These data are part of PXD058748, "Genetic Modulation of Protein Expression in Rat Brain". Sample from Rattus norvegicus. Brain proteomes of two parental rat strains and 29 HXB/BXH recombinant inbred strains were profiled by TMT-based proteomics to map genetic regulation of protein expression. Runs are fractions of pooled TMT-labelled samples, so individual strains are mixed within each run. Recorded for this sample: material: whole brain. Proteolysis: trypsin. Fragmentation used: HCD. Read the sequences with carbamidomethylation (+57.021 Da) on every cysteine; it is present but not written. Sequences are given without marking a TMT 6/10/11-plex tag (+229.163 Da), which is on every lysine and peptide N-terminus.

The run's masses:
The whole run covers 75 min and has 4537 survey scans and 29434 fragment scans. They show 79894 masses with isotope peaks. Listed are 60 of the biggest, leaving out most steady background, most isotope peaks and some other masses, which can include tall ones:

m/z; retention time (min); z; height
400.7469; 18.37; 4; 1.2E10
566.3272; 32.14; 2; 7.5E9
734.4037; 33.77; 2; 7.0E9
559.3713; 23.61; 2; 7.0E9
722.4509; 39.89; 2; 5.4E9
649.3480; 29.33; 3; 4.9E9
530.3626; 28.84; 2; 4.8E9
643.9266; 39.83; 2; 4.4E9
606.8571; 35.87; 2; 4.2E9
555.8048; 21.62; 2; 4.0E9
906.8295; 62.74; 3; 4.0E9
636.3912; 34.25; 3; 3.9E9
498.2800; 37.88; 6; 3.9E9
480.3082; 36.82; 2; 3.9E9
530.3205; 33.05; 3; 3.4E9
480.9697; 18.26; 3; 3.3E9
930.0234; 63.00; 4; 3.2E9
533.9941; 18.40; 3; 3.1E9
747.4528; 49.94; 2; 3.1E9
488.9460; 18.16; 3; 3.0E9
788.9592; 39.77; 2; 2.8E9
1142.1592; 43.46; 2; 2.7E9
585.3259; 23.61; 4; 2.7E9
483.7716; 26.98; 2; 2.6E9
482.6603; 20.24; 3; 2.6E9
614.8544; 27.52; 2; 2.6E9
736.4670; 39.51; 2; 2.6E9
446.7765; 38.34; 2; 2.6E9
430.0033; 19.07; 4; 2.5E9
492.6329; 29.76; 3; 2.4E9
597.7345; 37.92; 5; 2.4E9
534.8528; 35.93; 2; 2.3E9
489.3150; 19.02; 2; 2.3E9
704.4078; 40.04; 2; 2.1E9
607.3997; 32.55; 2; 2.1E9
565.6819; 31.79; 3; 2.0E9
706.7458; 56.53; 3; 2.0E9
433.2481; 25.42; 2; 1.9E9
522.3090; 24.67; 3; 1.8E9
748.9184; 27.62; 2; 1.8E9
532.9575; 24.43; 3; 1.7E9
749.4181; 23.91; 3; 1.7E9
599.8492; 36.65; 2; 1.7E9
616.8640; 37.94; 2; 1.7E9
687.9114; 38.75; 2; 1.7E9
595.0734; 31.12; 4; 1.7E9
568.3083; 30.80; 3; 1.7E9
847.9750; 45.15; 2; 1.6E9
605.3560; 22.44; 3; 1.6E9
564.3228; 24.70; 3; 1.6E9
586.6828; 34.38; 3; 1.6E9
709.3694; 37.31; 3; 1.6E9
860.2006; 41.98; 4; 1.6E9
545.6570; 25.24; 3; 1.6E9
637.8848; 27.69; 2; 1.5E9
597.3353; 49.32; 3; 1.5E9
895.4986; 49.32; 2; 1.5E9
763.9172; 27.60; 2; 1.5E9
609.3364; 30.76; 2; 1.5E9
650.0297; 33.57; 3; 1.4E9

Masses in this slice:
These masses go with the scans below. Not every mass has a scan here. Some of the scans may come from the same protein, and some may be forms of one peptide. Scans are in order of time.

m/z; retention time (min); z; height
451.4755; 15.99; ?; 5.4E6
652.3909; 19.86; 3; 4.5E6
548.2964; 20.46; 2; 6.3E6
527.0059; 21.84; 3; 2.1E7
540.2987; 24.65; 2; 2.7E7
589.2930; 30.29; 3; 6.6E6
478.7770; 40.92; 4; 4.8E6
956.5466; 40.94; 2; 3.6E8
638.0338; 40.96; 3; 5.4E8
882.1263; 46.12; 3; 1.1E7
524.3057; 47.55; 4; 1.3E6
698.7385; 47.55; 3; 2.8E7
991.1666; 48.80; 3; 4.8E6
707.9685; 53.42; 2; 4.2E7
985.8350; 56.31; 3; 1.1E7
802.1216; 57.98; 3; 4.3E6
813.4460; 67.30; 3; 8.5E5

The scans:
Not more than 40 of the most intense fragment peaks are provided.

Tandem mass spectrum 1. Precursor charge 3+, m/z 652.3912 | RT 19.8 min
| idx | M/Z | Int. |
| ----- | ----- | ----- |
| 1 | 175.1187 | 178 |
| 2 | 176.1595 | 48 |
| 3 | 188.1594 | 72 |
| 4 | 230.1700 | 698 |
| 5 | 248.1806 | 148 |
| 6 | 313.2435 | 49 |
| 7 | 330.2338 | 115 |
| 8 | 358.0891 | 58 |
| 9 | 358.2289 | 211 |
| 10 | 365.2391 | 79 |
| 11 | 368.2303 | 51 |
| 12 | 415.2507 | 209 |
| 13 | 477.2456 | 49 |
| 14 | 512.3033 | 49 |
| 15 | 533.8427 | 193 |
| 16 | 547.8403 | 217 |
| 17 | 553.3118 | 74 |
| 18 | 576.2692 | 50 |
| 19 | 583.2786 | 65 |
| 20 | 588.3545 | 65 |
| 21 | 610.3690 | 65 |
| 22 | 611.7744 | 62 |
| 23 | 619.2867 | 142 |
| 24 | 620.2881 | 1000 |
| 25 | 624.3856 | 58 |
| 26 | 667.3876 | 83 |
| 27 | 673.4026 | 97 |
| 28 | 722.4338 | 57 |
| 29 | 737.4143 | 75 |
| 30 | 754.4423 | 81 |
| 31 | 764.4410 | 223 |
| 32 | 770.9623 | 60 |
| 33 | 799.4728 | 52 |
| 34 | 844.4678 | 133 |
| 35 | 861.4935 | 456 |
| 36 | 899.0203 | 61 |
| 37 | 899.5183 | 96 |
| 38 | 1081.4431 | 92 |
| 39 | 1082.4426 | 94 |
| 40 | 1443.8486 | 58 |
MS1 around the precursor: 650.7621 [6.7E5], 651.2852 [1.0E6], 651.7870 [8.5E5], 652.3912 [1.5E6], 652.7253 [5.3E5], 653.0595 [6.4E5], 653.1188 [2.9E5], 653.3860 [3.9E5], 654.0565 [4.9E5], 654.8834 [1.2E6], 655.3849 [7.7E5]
Shortlist:
* QGPPQKPPGPAGPIR, confident, 99%
Ion assignments: 175.1187 y1 +R, 610.3690 y6, 667.3876 y7 +G, 764.4410 y8 +P, 861.4935 y9 +P, 722.4338 y12²⁺ +PQK, 770.9623 y13²⁺ +P, 799.4728 y14²⁺ +G, 358.2289 b1 +Q, 415.2507 b2 +G, 512.3033 b3 +P, 737.4143 b5 +PQ, 547.8403 b6²⁺ +K, 673.4026 b9²⁺ +PPG, 368.2303 y3-NH3, 844.4678 y9-NH3, 330.2338 a1, 477.2456 int PPGPAG, 230.1700 cleaved tag

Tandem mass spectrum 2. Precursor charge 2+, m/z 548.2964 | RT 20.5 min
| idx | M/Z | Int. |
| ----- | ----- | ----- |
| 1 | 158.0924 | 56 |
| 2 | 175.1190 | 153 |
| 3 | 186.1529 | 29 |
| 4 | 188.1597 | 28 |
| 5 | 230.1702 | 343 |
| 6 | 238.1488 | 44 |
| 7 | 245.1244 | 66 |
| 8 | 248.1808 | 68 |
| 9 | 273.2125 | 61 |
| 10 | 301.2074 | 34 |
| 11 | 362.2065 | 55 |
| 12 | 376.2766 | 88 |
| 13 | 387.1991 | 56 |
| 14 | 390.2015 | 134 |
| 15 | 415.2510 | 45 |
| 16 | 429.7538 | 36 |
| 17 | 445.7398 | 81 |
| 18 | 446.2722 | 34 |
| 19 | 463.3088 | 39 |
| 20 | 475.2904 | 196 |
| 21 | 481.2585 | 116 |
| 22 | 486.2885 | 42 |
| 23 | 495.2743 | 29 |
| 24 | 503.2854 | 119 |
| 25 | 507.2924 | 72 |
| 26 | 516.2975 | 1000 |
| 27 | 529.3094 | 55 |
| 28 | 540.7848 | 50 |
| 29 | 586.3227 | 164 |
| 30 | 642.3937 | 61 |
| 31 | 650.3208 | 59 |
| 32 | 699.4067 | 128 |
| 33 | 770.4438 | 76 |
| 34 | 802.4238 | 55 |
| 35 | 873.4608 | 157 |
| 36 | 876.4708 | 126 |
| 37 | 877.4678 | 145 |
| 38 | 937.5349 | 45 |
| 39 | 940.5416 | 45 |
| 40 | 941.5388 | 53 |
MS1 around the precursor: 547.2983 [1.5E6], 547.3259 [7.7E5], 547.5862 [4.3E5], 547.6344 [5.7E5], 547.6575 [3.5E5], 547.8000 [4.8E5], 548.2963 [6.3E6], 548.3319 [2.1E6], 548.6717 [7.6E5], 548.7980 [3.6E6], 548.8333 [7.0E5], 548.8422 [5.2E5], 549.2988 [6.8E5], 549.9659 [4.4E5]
Shortlist:
* CIM(ox)LASR, tentative, 50%
* CLM(ox)LASR, tentative, 50%
Ion assignments, taking the likeliest candidate: 175.1190 y1 +R, 446.2722 y4 +LAS, 390.2015 b1 +C, 503.2854 b2 +I, 650.3208 b3 +M(ox), 158.0924 y1-NH3, 245.1244 y2-NH3, 529.3094 y5-CH4SO, 642.3937 y6-CH4SO, 586.3227 b3-CH4SO, 699.4067 b4-CH4SO, 770.4438 b5-CH4SO, 362.2065 a1, 475.2904 a2, 516.2975 precursor-CH4SO²⁺, 230.1702 cleaved tag

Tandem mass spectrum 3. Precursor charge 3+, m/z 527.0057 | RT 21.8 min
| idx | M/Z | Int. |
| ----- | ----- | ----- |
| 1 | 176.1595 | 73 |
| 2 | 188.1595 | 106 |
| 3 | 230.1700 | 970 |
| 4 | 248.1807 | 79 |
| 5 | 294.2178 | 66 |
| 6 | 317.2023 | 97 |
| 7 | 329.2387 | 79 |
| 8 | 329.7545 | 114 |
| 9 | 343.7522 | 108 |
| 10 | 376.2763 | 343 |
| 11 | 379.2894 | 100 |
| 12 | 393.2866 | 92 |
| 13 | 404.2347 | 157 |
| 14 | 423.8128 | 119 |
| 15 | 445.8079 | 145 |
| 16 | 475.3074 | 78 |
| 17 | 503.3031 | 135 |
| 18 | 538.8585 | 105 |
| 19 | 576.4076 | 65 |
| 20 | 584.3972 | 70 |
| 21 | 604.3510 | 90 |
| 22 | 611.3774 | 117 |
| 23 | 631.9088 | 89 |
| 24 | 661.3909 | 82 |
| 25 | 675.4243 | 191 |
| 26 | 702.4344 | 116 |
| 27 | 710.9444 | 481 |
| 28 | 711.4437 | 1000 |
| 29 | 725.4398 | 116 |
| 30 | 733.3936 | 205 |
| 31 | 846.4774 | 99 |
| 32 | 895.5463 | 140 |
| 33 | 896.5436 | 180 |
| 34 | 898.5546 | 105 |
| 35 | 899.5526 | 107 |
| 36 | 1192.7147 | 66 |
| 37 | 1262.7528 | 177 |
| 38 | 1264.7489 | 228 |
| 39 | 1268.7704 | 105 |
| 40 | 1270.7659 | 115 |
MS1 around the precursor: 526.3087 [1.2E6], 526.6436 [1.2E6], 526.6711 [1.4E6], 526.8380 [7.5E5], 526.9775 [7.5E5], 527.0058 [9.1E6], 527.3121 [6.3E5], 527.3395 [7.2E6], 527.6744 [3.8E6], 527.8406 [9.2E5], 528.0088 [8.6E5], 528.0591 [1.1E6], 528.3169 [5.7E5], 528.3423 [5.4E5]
Shortlist:
* SSDTLIKK, leaning, 65%
Ion assignments: 376.2763 y1 +K, 423.8128 y3²⁺ +IK, 631.9088 y7²⁺, 317.2023 b1 +S, 404.2347 b2 +S, 733.3936 b5 +DTL, 846.4774 b6 +I, 230.1700 cleaved tag

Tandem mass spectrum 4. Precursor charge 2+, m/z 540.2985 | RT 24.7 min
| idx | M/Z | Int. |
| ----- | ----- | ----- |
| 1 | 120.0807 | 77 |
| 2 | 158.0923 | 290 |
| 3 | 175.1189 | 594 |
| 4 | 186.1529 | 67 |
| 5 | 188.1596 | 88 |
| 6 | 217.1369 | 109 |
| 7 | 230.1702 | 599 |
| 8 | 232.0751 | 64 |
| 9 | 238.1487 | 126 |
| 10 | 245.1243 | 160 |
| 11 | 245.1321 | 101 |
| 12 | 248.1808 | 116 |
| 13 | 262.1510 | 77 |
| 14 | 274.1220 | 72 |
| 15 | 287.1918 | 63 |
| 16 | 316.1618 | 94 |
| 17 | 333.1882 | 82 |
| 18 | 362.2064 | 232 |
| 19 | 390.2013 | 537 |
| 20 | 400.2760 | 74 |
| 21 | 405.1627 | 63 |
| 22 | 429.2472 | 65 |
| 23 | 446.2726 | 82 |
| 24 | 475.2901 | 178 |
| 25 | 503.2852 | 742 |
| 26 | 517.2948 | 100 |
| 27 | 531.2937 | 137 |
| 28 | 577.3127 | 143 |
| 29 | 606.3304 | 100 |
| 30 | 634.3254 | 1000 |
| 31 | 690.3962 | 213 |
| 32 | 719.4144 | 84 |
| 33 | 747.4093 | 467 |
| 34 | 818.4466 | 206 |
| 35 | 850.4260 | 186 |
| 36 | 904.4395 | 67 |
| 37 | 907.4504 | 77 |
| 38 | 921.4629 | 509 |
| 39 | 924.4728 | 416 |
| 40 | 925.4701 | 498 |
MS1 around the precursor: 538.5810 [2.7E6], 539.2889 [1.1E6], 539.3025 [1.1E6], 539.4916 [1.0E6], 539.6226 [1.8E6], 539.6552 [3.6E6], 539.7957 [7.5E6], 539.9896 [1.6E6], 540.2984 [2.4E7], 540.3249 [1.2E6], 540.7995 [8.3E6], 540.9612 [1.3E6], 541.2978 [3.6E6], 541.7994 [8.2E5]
Shortlist:
* CIMLASR, tentative, 50%
* CLMLASR, tentative, 50%
Ion assignments, taking the likeliest candidate: 175.1189 y1 +R, 262.1510 y2 +S, 333.1882 y3 +A, 446.2726 y4 +L, 577.3127 y5 +M, 690.3962 y6 +I, 390.2013 b1 +C, 503.2852 b2 +I, 634.3254 b3 +M, 747.4093 b4 +L, 818.4466 b5 +A, 158.0923 y1-NH3, 245.1243 y2-NH3, 316.1618 y3-NH3, 429.2472 y4-NH3, 362.2064 a1, 475.2901 a2, 606.3304 a3, 719.4144 a4, 531.2937 precursor-H2O²⁺, 217.1369 int IM-CO, 245.1321 int IM, 230.1702 cleaved tag

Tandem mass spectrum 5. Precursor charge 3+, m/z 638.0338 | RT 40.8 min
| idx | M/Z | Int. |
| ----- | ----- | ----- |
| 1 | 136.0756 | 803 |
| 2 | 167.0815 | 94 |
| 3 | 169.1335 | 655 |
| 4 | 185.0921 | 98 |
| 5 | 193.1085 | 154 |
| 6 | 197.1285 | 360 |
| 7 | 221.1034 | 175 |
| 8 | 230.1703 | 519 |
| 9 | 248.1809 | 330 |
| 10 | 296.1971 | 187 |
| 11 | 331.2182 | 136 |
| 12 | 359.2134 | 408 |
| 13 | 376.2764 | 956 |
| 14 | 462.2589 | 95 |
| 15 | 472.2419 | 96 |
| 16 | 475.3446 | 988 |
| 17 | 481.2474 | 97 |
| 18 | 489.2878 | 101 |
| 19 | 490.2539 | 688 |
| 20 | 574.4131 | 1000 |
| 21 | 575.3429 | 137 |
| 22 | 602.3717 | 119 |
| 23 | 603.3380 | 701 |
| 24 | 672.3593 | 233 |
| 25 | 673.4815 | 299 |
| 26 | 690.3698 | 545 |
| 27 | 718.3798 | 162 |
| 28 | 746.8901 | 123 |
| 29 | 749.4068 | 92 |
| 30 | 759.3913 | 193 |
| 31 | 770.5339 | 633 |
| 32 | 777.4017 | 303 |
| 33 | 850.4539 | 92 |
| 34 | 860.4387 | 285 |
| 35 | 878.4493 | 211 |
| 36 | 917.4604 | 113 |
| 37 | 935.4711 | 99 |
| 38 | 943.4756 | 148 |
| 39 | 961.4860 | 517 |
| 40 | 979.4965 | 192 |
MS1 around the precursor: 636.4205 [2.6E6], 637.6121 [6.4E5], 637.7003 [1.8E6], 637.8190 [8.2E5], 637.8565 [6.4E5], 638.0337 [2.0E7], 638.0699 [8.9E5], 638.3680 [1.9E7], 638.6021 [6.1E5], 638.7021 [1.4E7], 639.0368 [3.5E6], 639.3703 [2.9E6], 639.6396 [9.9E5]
Shortlist:
* EMLSSTTYPVVVK, confident, 99%
Ion assignments: 376.2764 y1 +K, 475.3446 y2 +V, 574.4131 y3 +V, 673.4815 y4 +V, 770.5339 y5 +P, 359.2134 b1 +E, 490.2539 b2 +M, 603.3380 b3 +L, 690.3698 b4 +S, 777.4017 b5 +S, 878.4493 b6 +T, 979.4965 b7 +T, 472.2419 b2-H2O, 672.3593 b4-H2O, 759.3913 b5-H2O, 860.4387 b6-H2O, 961.4860 b7-H2O, 331.2182 a1, 462.2589 a2, 575.3429 a3, 749.4068 a5, 850.4539 a6, 169.1335 int PV-CO, 197.1285 int PV, 296.1971 int PVV, 136.0756 Imm-Y, 230.1703 cleaved tag

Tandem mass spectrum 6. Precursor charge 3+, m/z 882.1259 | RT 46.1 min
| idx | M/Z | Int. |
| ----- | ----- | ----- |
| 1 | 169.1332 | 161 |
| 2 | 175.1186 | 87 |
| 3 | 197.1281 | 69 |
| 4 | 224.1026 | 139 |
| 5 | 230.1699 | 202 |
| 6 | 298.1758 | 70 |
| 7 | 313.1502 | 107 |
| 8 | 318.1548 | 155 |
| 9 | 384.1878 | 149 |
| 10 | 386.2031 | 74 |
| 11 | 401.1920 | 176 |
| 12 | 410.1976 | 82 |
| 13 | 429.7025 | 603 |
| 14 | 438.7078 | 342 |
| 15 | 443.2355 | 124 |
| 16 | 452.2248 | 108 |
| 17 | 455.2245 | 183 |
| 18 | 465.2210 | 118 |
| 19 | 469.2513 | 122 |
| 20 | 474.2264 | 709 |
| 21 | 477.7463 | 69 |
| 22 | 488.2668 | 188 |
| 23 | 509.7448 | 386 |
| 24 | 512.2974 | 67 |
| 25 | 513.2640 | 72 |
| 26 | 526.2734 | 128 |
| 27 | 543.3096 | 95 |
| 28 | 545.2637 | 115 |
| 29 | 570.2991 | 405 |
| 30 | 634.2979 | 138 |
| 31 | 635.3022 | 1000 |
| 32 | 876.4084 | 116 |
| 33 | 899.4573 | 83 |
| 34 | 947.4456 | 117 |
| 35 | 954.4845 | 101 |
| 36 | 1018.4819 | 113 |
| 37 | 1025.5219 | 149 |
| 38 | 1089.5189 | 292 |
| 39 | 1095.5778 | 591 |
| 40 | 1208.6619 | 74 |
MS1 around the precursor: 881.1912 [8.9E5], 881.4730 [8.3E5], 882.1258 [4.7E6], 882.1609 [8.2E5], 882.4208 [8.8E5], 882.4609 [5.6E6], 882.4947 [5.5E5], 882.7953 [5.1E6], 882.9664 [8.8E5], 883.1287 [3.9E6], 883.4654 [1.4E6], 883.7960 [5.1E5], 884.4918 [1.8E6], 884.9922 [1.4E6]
Shortlist:
* NSGM(ox)PSGAAAIAVLPVTLDTPM(ox)NR, fairly confident, 90%
Ion assignments: 175.1186 y1 +R, 634.2979 y5, 488.2668 b3 +NSG, 635.3022 b4 +M(ox), 876.4084 b7 +PSG, 947.4456 b8 +A, 1018.4819 b9 +A, 1089.5189 b10 +A, 469.2513 y4-CH4SO, 570.2991 y5-CH4SO, 899.4573 y8-CH4SO, 1095.5778 y10-CH4SO, 1208.6619 y11-CH4SO, 954.4845 b9-CH4SO, 1025.5219 b10-CH4SO, 298.1758 int PVT, 313.1502 int PSGA, 384.1878 int PSGAA, 455.2245 int PSGAAA, 230.1699 cleaved tag

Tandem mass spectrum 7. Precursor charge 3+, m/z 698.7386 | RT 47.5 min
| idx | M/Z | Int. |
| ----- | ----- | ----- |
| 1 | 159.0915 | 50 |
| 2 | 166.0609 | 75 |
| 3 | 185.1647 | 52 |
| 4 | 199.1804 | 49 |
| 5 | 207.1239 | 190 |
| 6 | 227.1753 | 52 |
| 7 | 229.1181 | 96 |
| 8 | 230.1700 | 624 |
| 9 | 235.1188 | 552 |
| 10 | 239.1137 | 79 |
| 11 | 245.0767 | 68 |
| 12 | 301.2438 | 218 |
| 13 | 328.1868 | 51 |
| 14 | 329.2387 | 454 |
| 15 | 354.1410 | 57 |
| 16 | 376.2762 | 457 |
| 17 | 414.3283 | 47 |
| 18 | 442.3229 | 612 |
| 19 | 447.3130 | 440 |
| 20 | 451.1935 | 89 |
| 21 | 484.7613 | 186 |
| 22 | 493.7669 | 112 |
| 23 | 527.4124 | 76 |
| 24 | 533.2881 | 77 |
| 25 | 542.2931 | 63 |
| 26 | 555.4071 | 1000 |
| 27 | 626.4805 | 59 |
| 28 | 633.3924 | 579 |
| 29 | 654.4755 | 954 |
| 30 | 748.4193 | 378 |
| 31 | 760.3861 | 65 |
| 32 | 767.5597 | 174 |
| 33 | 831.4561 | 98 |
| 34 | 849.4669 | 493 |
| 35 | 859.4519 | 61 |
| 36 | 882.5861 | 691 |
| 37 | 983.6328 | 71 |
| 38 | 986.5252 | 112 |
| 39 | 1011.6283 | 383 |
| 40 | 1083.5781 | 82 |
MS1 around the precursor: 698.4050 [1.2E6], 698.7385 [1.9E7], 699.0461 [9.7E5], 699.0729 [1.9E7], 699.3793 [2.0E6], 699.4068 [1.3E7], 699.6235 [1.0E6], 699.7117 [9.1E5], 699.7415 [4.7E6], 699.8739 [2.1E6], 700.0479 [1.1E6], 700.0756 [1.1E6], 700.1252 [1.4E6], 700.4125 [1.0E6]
Shortlist:
* VLLVIDEPHTDWAK, confident, 99%
Ion assignments: 376.2762 y1 +K, 447.3130 y2 +A, 633.3924 y3 +W, 748.4193 y4 +D, 849.4669 y5 +T, 986.5252 y6 +H, 493.7669 y6²⁺, 1083.5781 y7 +P, 542.2931 y7²⁺, 329.2387 b1 +V, 442.3229 b2 +L, 555.4071 b3 +L, 654.4755 b4 +V, 767.5597 b5 +I, 882.5861 b6 +D, 1011.6283 b7 +E, 831.4561 y5-H2O, 484.7613 y6-H2O²⁺, 533.2881 y7-H2O²⁺, 301.2438 a1, 414.3283 a2, 527.4124 a3, 626.4805 a4, 983.6328 a7, 199.1804 int LL-CO, 207.1239 int PH-CO, 227.1753 int LL, 229.1181 int ID, 235.1188 int PH, 239.1137 int HT, 245.0767 int DE, 328.1868 int VID, 354.1410 int HTD, 451.1935 int PHTD, 159.0915 Imm-W, 230.1700 cleaved tag

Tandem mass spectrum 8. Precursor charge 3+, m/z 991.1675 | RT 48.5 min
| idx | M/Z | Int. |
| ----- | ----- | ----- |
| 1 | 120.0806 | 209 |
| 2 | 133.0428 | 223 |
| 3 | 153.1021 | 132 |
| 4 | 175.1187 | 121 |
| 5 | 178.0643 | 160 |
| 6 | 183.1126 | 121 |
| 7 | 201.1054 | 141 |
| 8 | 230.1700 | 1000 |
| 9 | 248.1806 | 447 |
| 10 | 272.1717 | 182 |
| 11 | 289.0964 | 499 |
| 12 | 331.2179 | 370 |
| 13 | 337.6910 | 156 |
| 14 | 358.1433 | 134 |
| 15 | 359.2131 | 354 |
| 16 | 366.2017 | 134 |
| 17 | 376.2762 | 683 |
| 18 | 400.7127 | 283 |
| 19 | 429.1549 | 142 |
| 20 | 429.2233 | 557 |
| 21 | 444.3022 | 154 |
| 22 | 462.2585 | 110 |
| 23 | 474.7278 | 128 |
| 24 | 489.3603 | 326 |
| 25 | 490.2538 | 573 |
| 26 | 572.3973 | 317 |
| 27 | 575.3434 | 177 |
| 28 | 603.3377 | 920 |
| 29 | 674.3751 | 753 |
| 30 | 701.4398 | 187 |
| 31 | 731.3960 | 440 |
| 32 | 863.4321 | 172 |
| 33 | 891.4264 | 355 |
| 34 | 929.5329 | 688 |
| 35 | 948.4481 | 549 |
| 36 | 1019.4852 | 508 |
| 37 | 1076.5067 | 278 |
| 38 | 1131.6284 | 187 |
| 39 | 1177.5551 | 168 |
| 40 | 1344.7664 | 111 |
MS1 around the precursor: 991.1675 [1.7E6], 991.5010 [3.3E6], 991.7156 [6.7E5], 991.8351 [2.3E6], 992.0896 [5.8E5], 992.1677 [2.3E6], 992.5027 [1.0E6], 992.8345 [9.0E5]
Shortlist:
* EMLAGCGAGTCQVIVTTPMEM(ox)LK, tentative, 50%
* EMLAGCGAGTCQVIVTTPM(ox)EMLK, tentative, 50%
Ion assignments, taking the likeliest candidate: 376.2762 y1 +K, 489.3603 y2 +L, 359.2131 b1 +E, 490.2538 b2 +M, 603.3377 b3 +L, 674.3751 b4 +A, 731.3960 b5 +G, 891.4264 b6 +C, 948.4481 b7 +G, 1019.4852 b8 +A, 1076.5067 b9 +G, 1177.5551 b10 +T, 572.3973 y3-CH4SO, 701.4398 y4-CH4SO, 929.5329 y6-CH4SO, 1131.6284 y8-CH4SO, 331.2179 a1, 462.2585 a2, 575.3434 a3, 863.4321 a6, 289.0964 int CQ, 358.1433 int PME, 133.0428 Imm-C(cam), 230.1700 cleaved tag

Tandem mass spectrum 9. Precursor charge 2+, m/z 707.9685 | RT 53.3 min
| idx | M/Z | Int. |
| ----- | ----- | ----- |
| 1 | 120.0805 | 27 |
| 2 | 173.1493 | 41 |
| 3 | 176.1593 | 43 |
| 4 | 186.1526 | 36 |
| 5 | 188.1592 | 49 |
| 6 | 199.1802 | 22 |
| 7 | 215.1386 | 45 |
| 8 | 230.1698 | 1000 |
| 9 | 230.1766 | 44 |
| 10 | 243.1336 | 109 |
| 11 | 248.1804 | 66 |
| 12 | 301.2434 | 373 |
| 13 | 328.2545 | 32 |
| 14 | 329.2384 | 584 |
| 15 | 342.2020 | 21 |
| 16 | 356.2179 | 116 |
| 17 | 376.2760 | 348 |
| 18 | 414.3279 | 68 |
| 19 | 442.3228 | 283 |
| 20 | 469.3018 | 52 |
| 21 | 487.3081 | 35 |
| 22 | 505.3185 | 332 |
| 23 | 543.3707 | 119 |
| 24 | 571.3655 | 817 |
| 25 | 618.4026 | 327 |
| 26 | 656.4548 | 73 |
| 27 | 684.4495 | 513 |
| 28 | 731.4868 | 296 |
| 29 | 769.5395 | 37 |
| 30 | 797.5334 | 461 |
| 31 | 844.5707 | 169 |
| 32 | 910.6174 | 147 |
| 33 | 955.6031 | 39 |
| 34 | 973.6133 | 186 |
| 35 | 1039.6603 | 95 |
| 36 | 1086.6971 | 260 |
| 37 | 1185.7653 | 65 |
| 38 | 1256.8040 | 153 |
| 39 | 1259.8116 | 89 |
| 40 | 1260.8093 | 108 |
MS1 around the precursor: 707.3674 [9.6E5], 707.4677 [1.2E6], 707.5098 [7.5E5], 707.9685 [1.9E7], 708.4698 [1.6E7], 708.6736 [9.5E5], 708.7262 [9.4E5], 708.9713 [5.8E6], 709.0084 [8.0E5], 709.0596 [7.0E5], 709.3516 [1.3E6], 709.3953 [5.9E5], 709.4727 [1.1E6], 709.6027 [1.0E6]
Shortlist:
* VIEILIEK, leaning, 75%
* VLELLLEK, doubtful, 25%
Ion assignments, taking the likeliest candidate: 376.2760 y1 +K, 505.3185 y2 +E, 618.4026 y3 +I, 731.4868 y4 +L, 844.5707 y5 +I, 973.6133 y6 +E, 487.3081 y6²⁺, 1086.6971 y7 +I, 329.2384 b1 +V, 442.3228 b2 +I, 571.3655 b3 +E, 684.4495 b4 +I, 797.5334 b5 +L, 910.6174 b6 +I, 1039.6603 b7 +E, 955.6031 y6-H2O, 301.2434 a1, 414.3279 a2, 543.3707 a3, 656.4548 a4, 769.5395 a5, 215.1386 int IE-CO, 243.1336 int IE, 356.2179 int IEI, 469.3018 int IEIL, 230.1698 cleaved tag

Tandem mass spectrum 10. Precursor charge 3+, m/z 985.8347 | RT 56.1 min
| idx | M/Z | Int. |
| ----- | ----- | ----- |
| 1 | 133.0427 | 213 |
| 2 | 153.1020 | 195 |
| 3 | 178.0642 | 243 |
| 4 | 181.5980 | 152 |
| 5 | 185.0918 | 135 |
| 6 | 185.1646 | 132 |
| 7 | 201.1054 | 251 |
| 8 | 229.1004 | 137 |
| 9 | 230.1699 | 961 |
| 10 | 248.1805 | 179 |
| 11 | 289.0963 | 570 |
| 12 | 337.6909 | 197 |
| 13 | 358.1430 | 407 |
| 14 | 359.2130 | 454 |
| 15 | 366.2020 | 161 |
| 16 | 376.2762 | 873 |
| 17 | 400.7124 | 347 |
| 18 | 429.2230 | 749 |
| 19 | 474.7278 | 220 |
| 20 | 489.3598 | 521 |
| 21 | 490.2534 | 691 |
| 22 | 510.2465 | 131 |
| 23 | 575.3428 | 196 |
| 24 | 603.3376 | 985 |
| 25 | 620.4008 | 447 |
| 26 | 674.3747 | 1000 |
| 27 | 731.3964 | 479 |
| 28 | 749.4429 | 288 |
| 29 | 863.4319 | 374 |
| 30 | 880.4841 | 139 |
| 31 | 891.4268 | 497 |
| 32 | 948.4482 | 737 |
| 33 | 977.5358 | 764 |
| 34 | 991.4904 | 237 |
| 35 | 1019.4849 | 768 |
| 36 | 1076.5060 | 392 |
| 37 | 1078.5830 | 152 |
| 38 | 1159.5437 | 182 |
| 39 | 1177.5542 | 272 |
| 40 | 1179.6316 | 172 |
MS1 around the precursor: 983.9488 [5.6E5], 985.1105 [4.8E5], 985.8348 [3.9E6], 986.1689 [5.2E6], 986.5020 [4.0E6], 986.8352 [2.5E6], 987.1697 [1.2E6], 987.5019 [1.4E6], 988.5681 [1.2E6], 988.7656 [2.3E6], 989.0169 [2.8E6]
Shortlist:
* EMLAGCGAGTCQVIVTTPMEMLK, confident, 99%
Ion assignments: 376.2762 y1 +K, 489.3598 y2 +L, 620.4008 y3 +M, 749.4429 y4 +E, 880.4841 y5 +M, 977.5358 y6 +P, 1078.5830 y7 +T, 1179.6316 y8 +T, 359.2130 b1 +E, 490.2534 b2 +M, 603.3376 b3 +L, 674.3747 b4 +A, 731.3964 b5 +G, 891.4268 b6 +C, 948.4482 b7 +G, 1019.4849 b8 +A, 1076.5060 b9 +G, 1177.5542 b10 +T, 1159.5437 b10-H2O, 575.3428 a3, 863.4319 a6, 991.4904 a8, 201.1054 int PM-CO, 229.1004 int PM, 289.0963 int CQ, 358.1430 int PME, 133.0427 Imm-C(cam), 230.1699 cleaved tag

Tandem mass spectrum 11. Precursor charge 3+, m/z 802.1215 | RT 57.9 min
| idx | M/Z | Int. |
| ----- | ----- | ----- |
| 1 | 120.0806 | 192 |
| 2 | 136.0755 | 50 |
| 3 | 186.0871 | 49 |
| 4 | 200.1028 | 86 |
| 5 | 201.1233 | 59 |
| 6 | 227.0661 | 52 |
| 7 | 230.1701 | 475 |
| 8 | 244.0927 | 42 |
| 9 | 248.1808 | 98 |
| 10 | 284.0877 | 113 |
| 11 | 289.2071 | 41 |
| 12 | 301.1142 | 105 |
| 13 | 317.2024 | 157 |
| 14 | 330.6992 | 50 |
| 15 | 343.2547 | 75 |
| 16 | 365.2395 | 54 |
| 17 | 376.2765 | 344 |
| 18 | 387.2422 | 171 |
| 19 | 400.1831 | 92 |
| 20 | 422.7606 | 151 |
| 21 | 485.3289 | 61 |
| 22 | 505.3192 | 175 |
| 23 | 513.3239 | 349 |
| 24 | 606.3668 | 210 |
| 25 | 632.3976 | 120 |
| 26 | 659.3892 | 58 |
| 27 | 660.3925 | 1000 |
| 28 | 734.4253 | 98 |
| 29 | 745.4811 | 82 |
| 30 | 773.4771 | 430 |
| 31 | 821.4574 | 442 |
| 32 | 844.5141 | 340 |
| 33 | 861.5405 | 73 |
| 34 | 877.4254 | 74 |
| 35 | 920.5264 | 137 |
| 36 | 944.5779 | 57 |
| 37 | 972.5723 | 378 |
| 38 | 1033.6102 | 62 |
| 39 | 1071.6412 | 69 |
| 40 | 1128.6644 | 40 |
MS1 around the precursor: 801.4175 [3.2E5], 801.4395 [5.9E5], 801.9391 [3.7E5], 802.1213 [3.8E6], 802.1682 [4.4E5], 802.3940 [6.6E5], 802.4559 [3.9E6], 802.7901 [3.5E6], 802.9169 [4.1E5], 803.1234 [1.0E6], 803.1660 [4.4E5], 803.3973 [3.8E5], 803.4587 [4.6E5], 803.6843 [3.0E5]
Shortlist:
* SPVFIAQVGQDLVSQTEK, confident, 99%
Ion assignments: 376.2765 y1 +K, 505.3192 y2 +E, 606.3668 y3 +T, 734.4253 y4 +Q, 821.4574 y5 +S, 920.5264 y6 +V, 1033.6102 y7 +L, 317.2024 b1 +S, 513.3239 b3 +PV, 660.3925 b4 +F, 773.4771 b5 +I, 844.5141 b6 +A, 972.5723 b7 +Q, 1071.6412 b8 +V, 1128.6644 b9 +G, 289.2071 a1, 485.3289 a3, 632.3976 a4, 745.4811 a5, 944.5779 a7, 186.0871 int GQ, 200.1028 int AQ, 244.0927 int QD, 301.1142 int GQD, 400.1831 int VGQD, 120.0806 Imm-F, 230.1701 cleaved tag

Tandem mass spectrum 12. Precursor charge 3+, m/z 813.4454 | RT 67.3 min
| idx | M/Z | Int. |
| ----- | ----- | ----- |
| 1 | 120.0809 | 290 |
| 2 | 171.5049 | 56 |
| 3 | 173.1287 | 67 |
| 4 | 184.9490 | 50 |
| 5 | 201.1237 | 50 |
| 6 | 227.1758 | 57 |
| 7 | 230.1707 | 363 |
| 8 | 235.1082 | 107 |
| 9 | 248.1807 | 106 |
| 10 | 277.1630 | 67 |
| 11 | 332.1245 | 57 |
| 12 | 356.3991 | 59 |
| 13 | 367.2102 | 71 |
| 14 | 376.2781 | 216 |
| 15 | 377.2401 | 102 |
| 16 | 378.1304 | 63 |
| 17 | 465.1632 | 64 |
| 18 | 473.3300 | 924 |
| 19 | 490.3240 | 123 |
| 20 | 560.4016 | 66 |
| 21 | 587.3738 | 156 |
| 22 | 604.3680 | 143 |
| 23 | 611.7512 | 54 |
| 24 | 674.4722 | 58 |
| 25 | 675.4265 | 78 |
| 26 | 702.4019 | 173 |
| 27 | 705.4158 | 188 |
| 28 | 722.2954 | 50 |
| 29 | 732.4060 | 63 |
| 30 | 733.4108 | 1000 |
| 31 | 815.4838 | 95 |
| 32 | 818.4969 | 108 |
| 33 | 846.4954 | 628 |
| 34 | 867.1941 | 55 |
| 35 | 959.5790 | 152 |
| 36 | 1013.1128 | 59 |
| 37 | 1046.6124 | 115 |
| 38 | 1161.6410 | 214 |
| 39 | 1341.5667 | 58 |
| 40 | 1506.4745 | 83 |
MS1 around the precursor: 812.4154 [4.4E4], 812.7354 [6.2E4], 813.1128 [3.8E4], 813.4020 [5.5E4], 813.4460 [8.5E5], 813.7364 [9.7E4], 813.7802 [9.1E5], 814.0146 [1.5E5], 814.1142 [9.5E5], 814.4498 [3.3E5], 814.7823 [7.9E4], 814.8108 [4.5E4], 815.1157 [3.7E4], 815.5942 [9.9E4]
Shortlist:
* FLNEIISDFDSLLDNPK, confident, 99%
Ion assignments: 376.2781 y1 +K, 473.3300 y2 +P, 587.3738 y3 +N, 702.4019 y4 +D, 815.4838 y5 +L, 377.2401 b1 +F, 490.3240 b2 +L, 604.3680 b3 +N, 733.4108 b4 +E, 846.4954 b5 +I, 959.5790 b6 +I, 1046.6124 b7 +S, 1161.6410 b8 +D, 705.4158 a4, 818.4969 a5, 173.1287 int IS-CO, 201.1237 int IS, 227.1758 int II, 378.1304 int DFD, 465.1632 int SDFD, 120.0809 Imm-F, 230.1707 cleaved tag

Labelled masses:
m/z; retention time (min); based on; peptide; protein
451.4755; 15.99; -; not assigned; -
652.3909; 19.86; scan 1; QGPPQKPPGPAGPIR; Syn1
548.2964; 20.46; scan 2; CIM(ox)LASR (I or L uncertain); Wdr7
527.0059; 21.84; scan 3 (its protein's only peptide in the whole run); SSDTLIKK (uncertain); RCG20554 (A6K5N4), if the peptide is right (rests on one peptide)
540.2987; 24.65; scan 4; CIMLASR (I or L uncertain); Wdr7
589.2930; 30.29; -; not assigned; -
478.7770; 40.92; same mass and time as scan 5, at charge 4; EMLSSTTYPVVVK; Syn1
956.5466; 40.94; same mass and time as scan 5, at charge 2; EMLSSTTYPVVVK; Syn1
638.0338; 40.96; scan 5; EMLSSTTYPVVVK; Syn1
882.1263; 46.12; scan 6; NSGM(ox)PSGAAAIAVLPVTLDTPM(ox)NR; Qdpr
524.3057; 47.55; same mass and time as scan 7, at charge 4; VLLVIDEPHTDWAK; Syn1
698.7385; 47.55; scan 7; VLLVIDEPHTDWAK; Syn1
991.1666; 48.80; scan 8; EMLAGCGAGTCQVIVTTPMEM(ox)LK (site uncertain); Slc25a22
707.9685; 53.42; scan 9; VIEILIEK (I or L uncertain); Wdr7
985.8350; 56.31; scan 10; EMLAGCGAGTCQVIVTTPMEMLK; Slc25a22
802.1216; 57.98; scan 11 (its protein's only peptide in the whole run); SPVFIAQVGQDLVSQTEK; Grk5 (rests on one peptide)
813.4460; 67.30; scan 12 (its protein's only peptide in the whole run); FLNEIISDFDSLLDNPK; Adcy3 (rests on one peptide)

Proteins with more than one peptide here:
- Scans 1, 5 and 7: 3 peptides of Synapsin-1 (Syn1, P09951). These scans cover residues 115-128, 257-269 and 586-600 of its 704 residues.
- Scans 2, 4 and 9: 2 peptides of WD repeat-containing protein 7 (Wdr7, Q9ERH3). These scans cover residues 552-558 and 1307-1314 of its 1488 residues.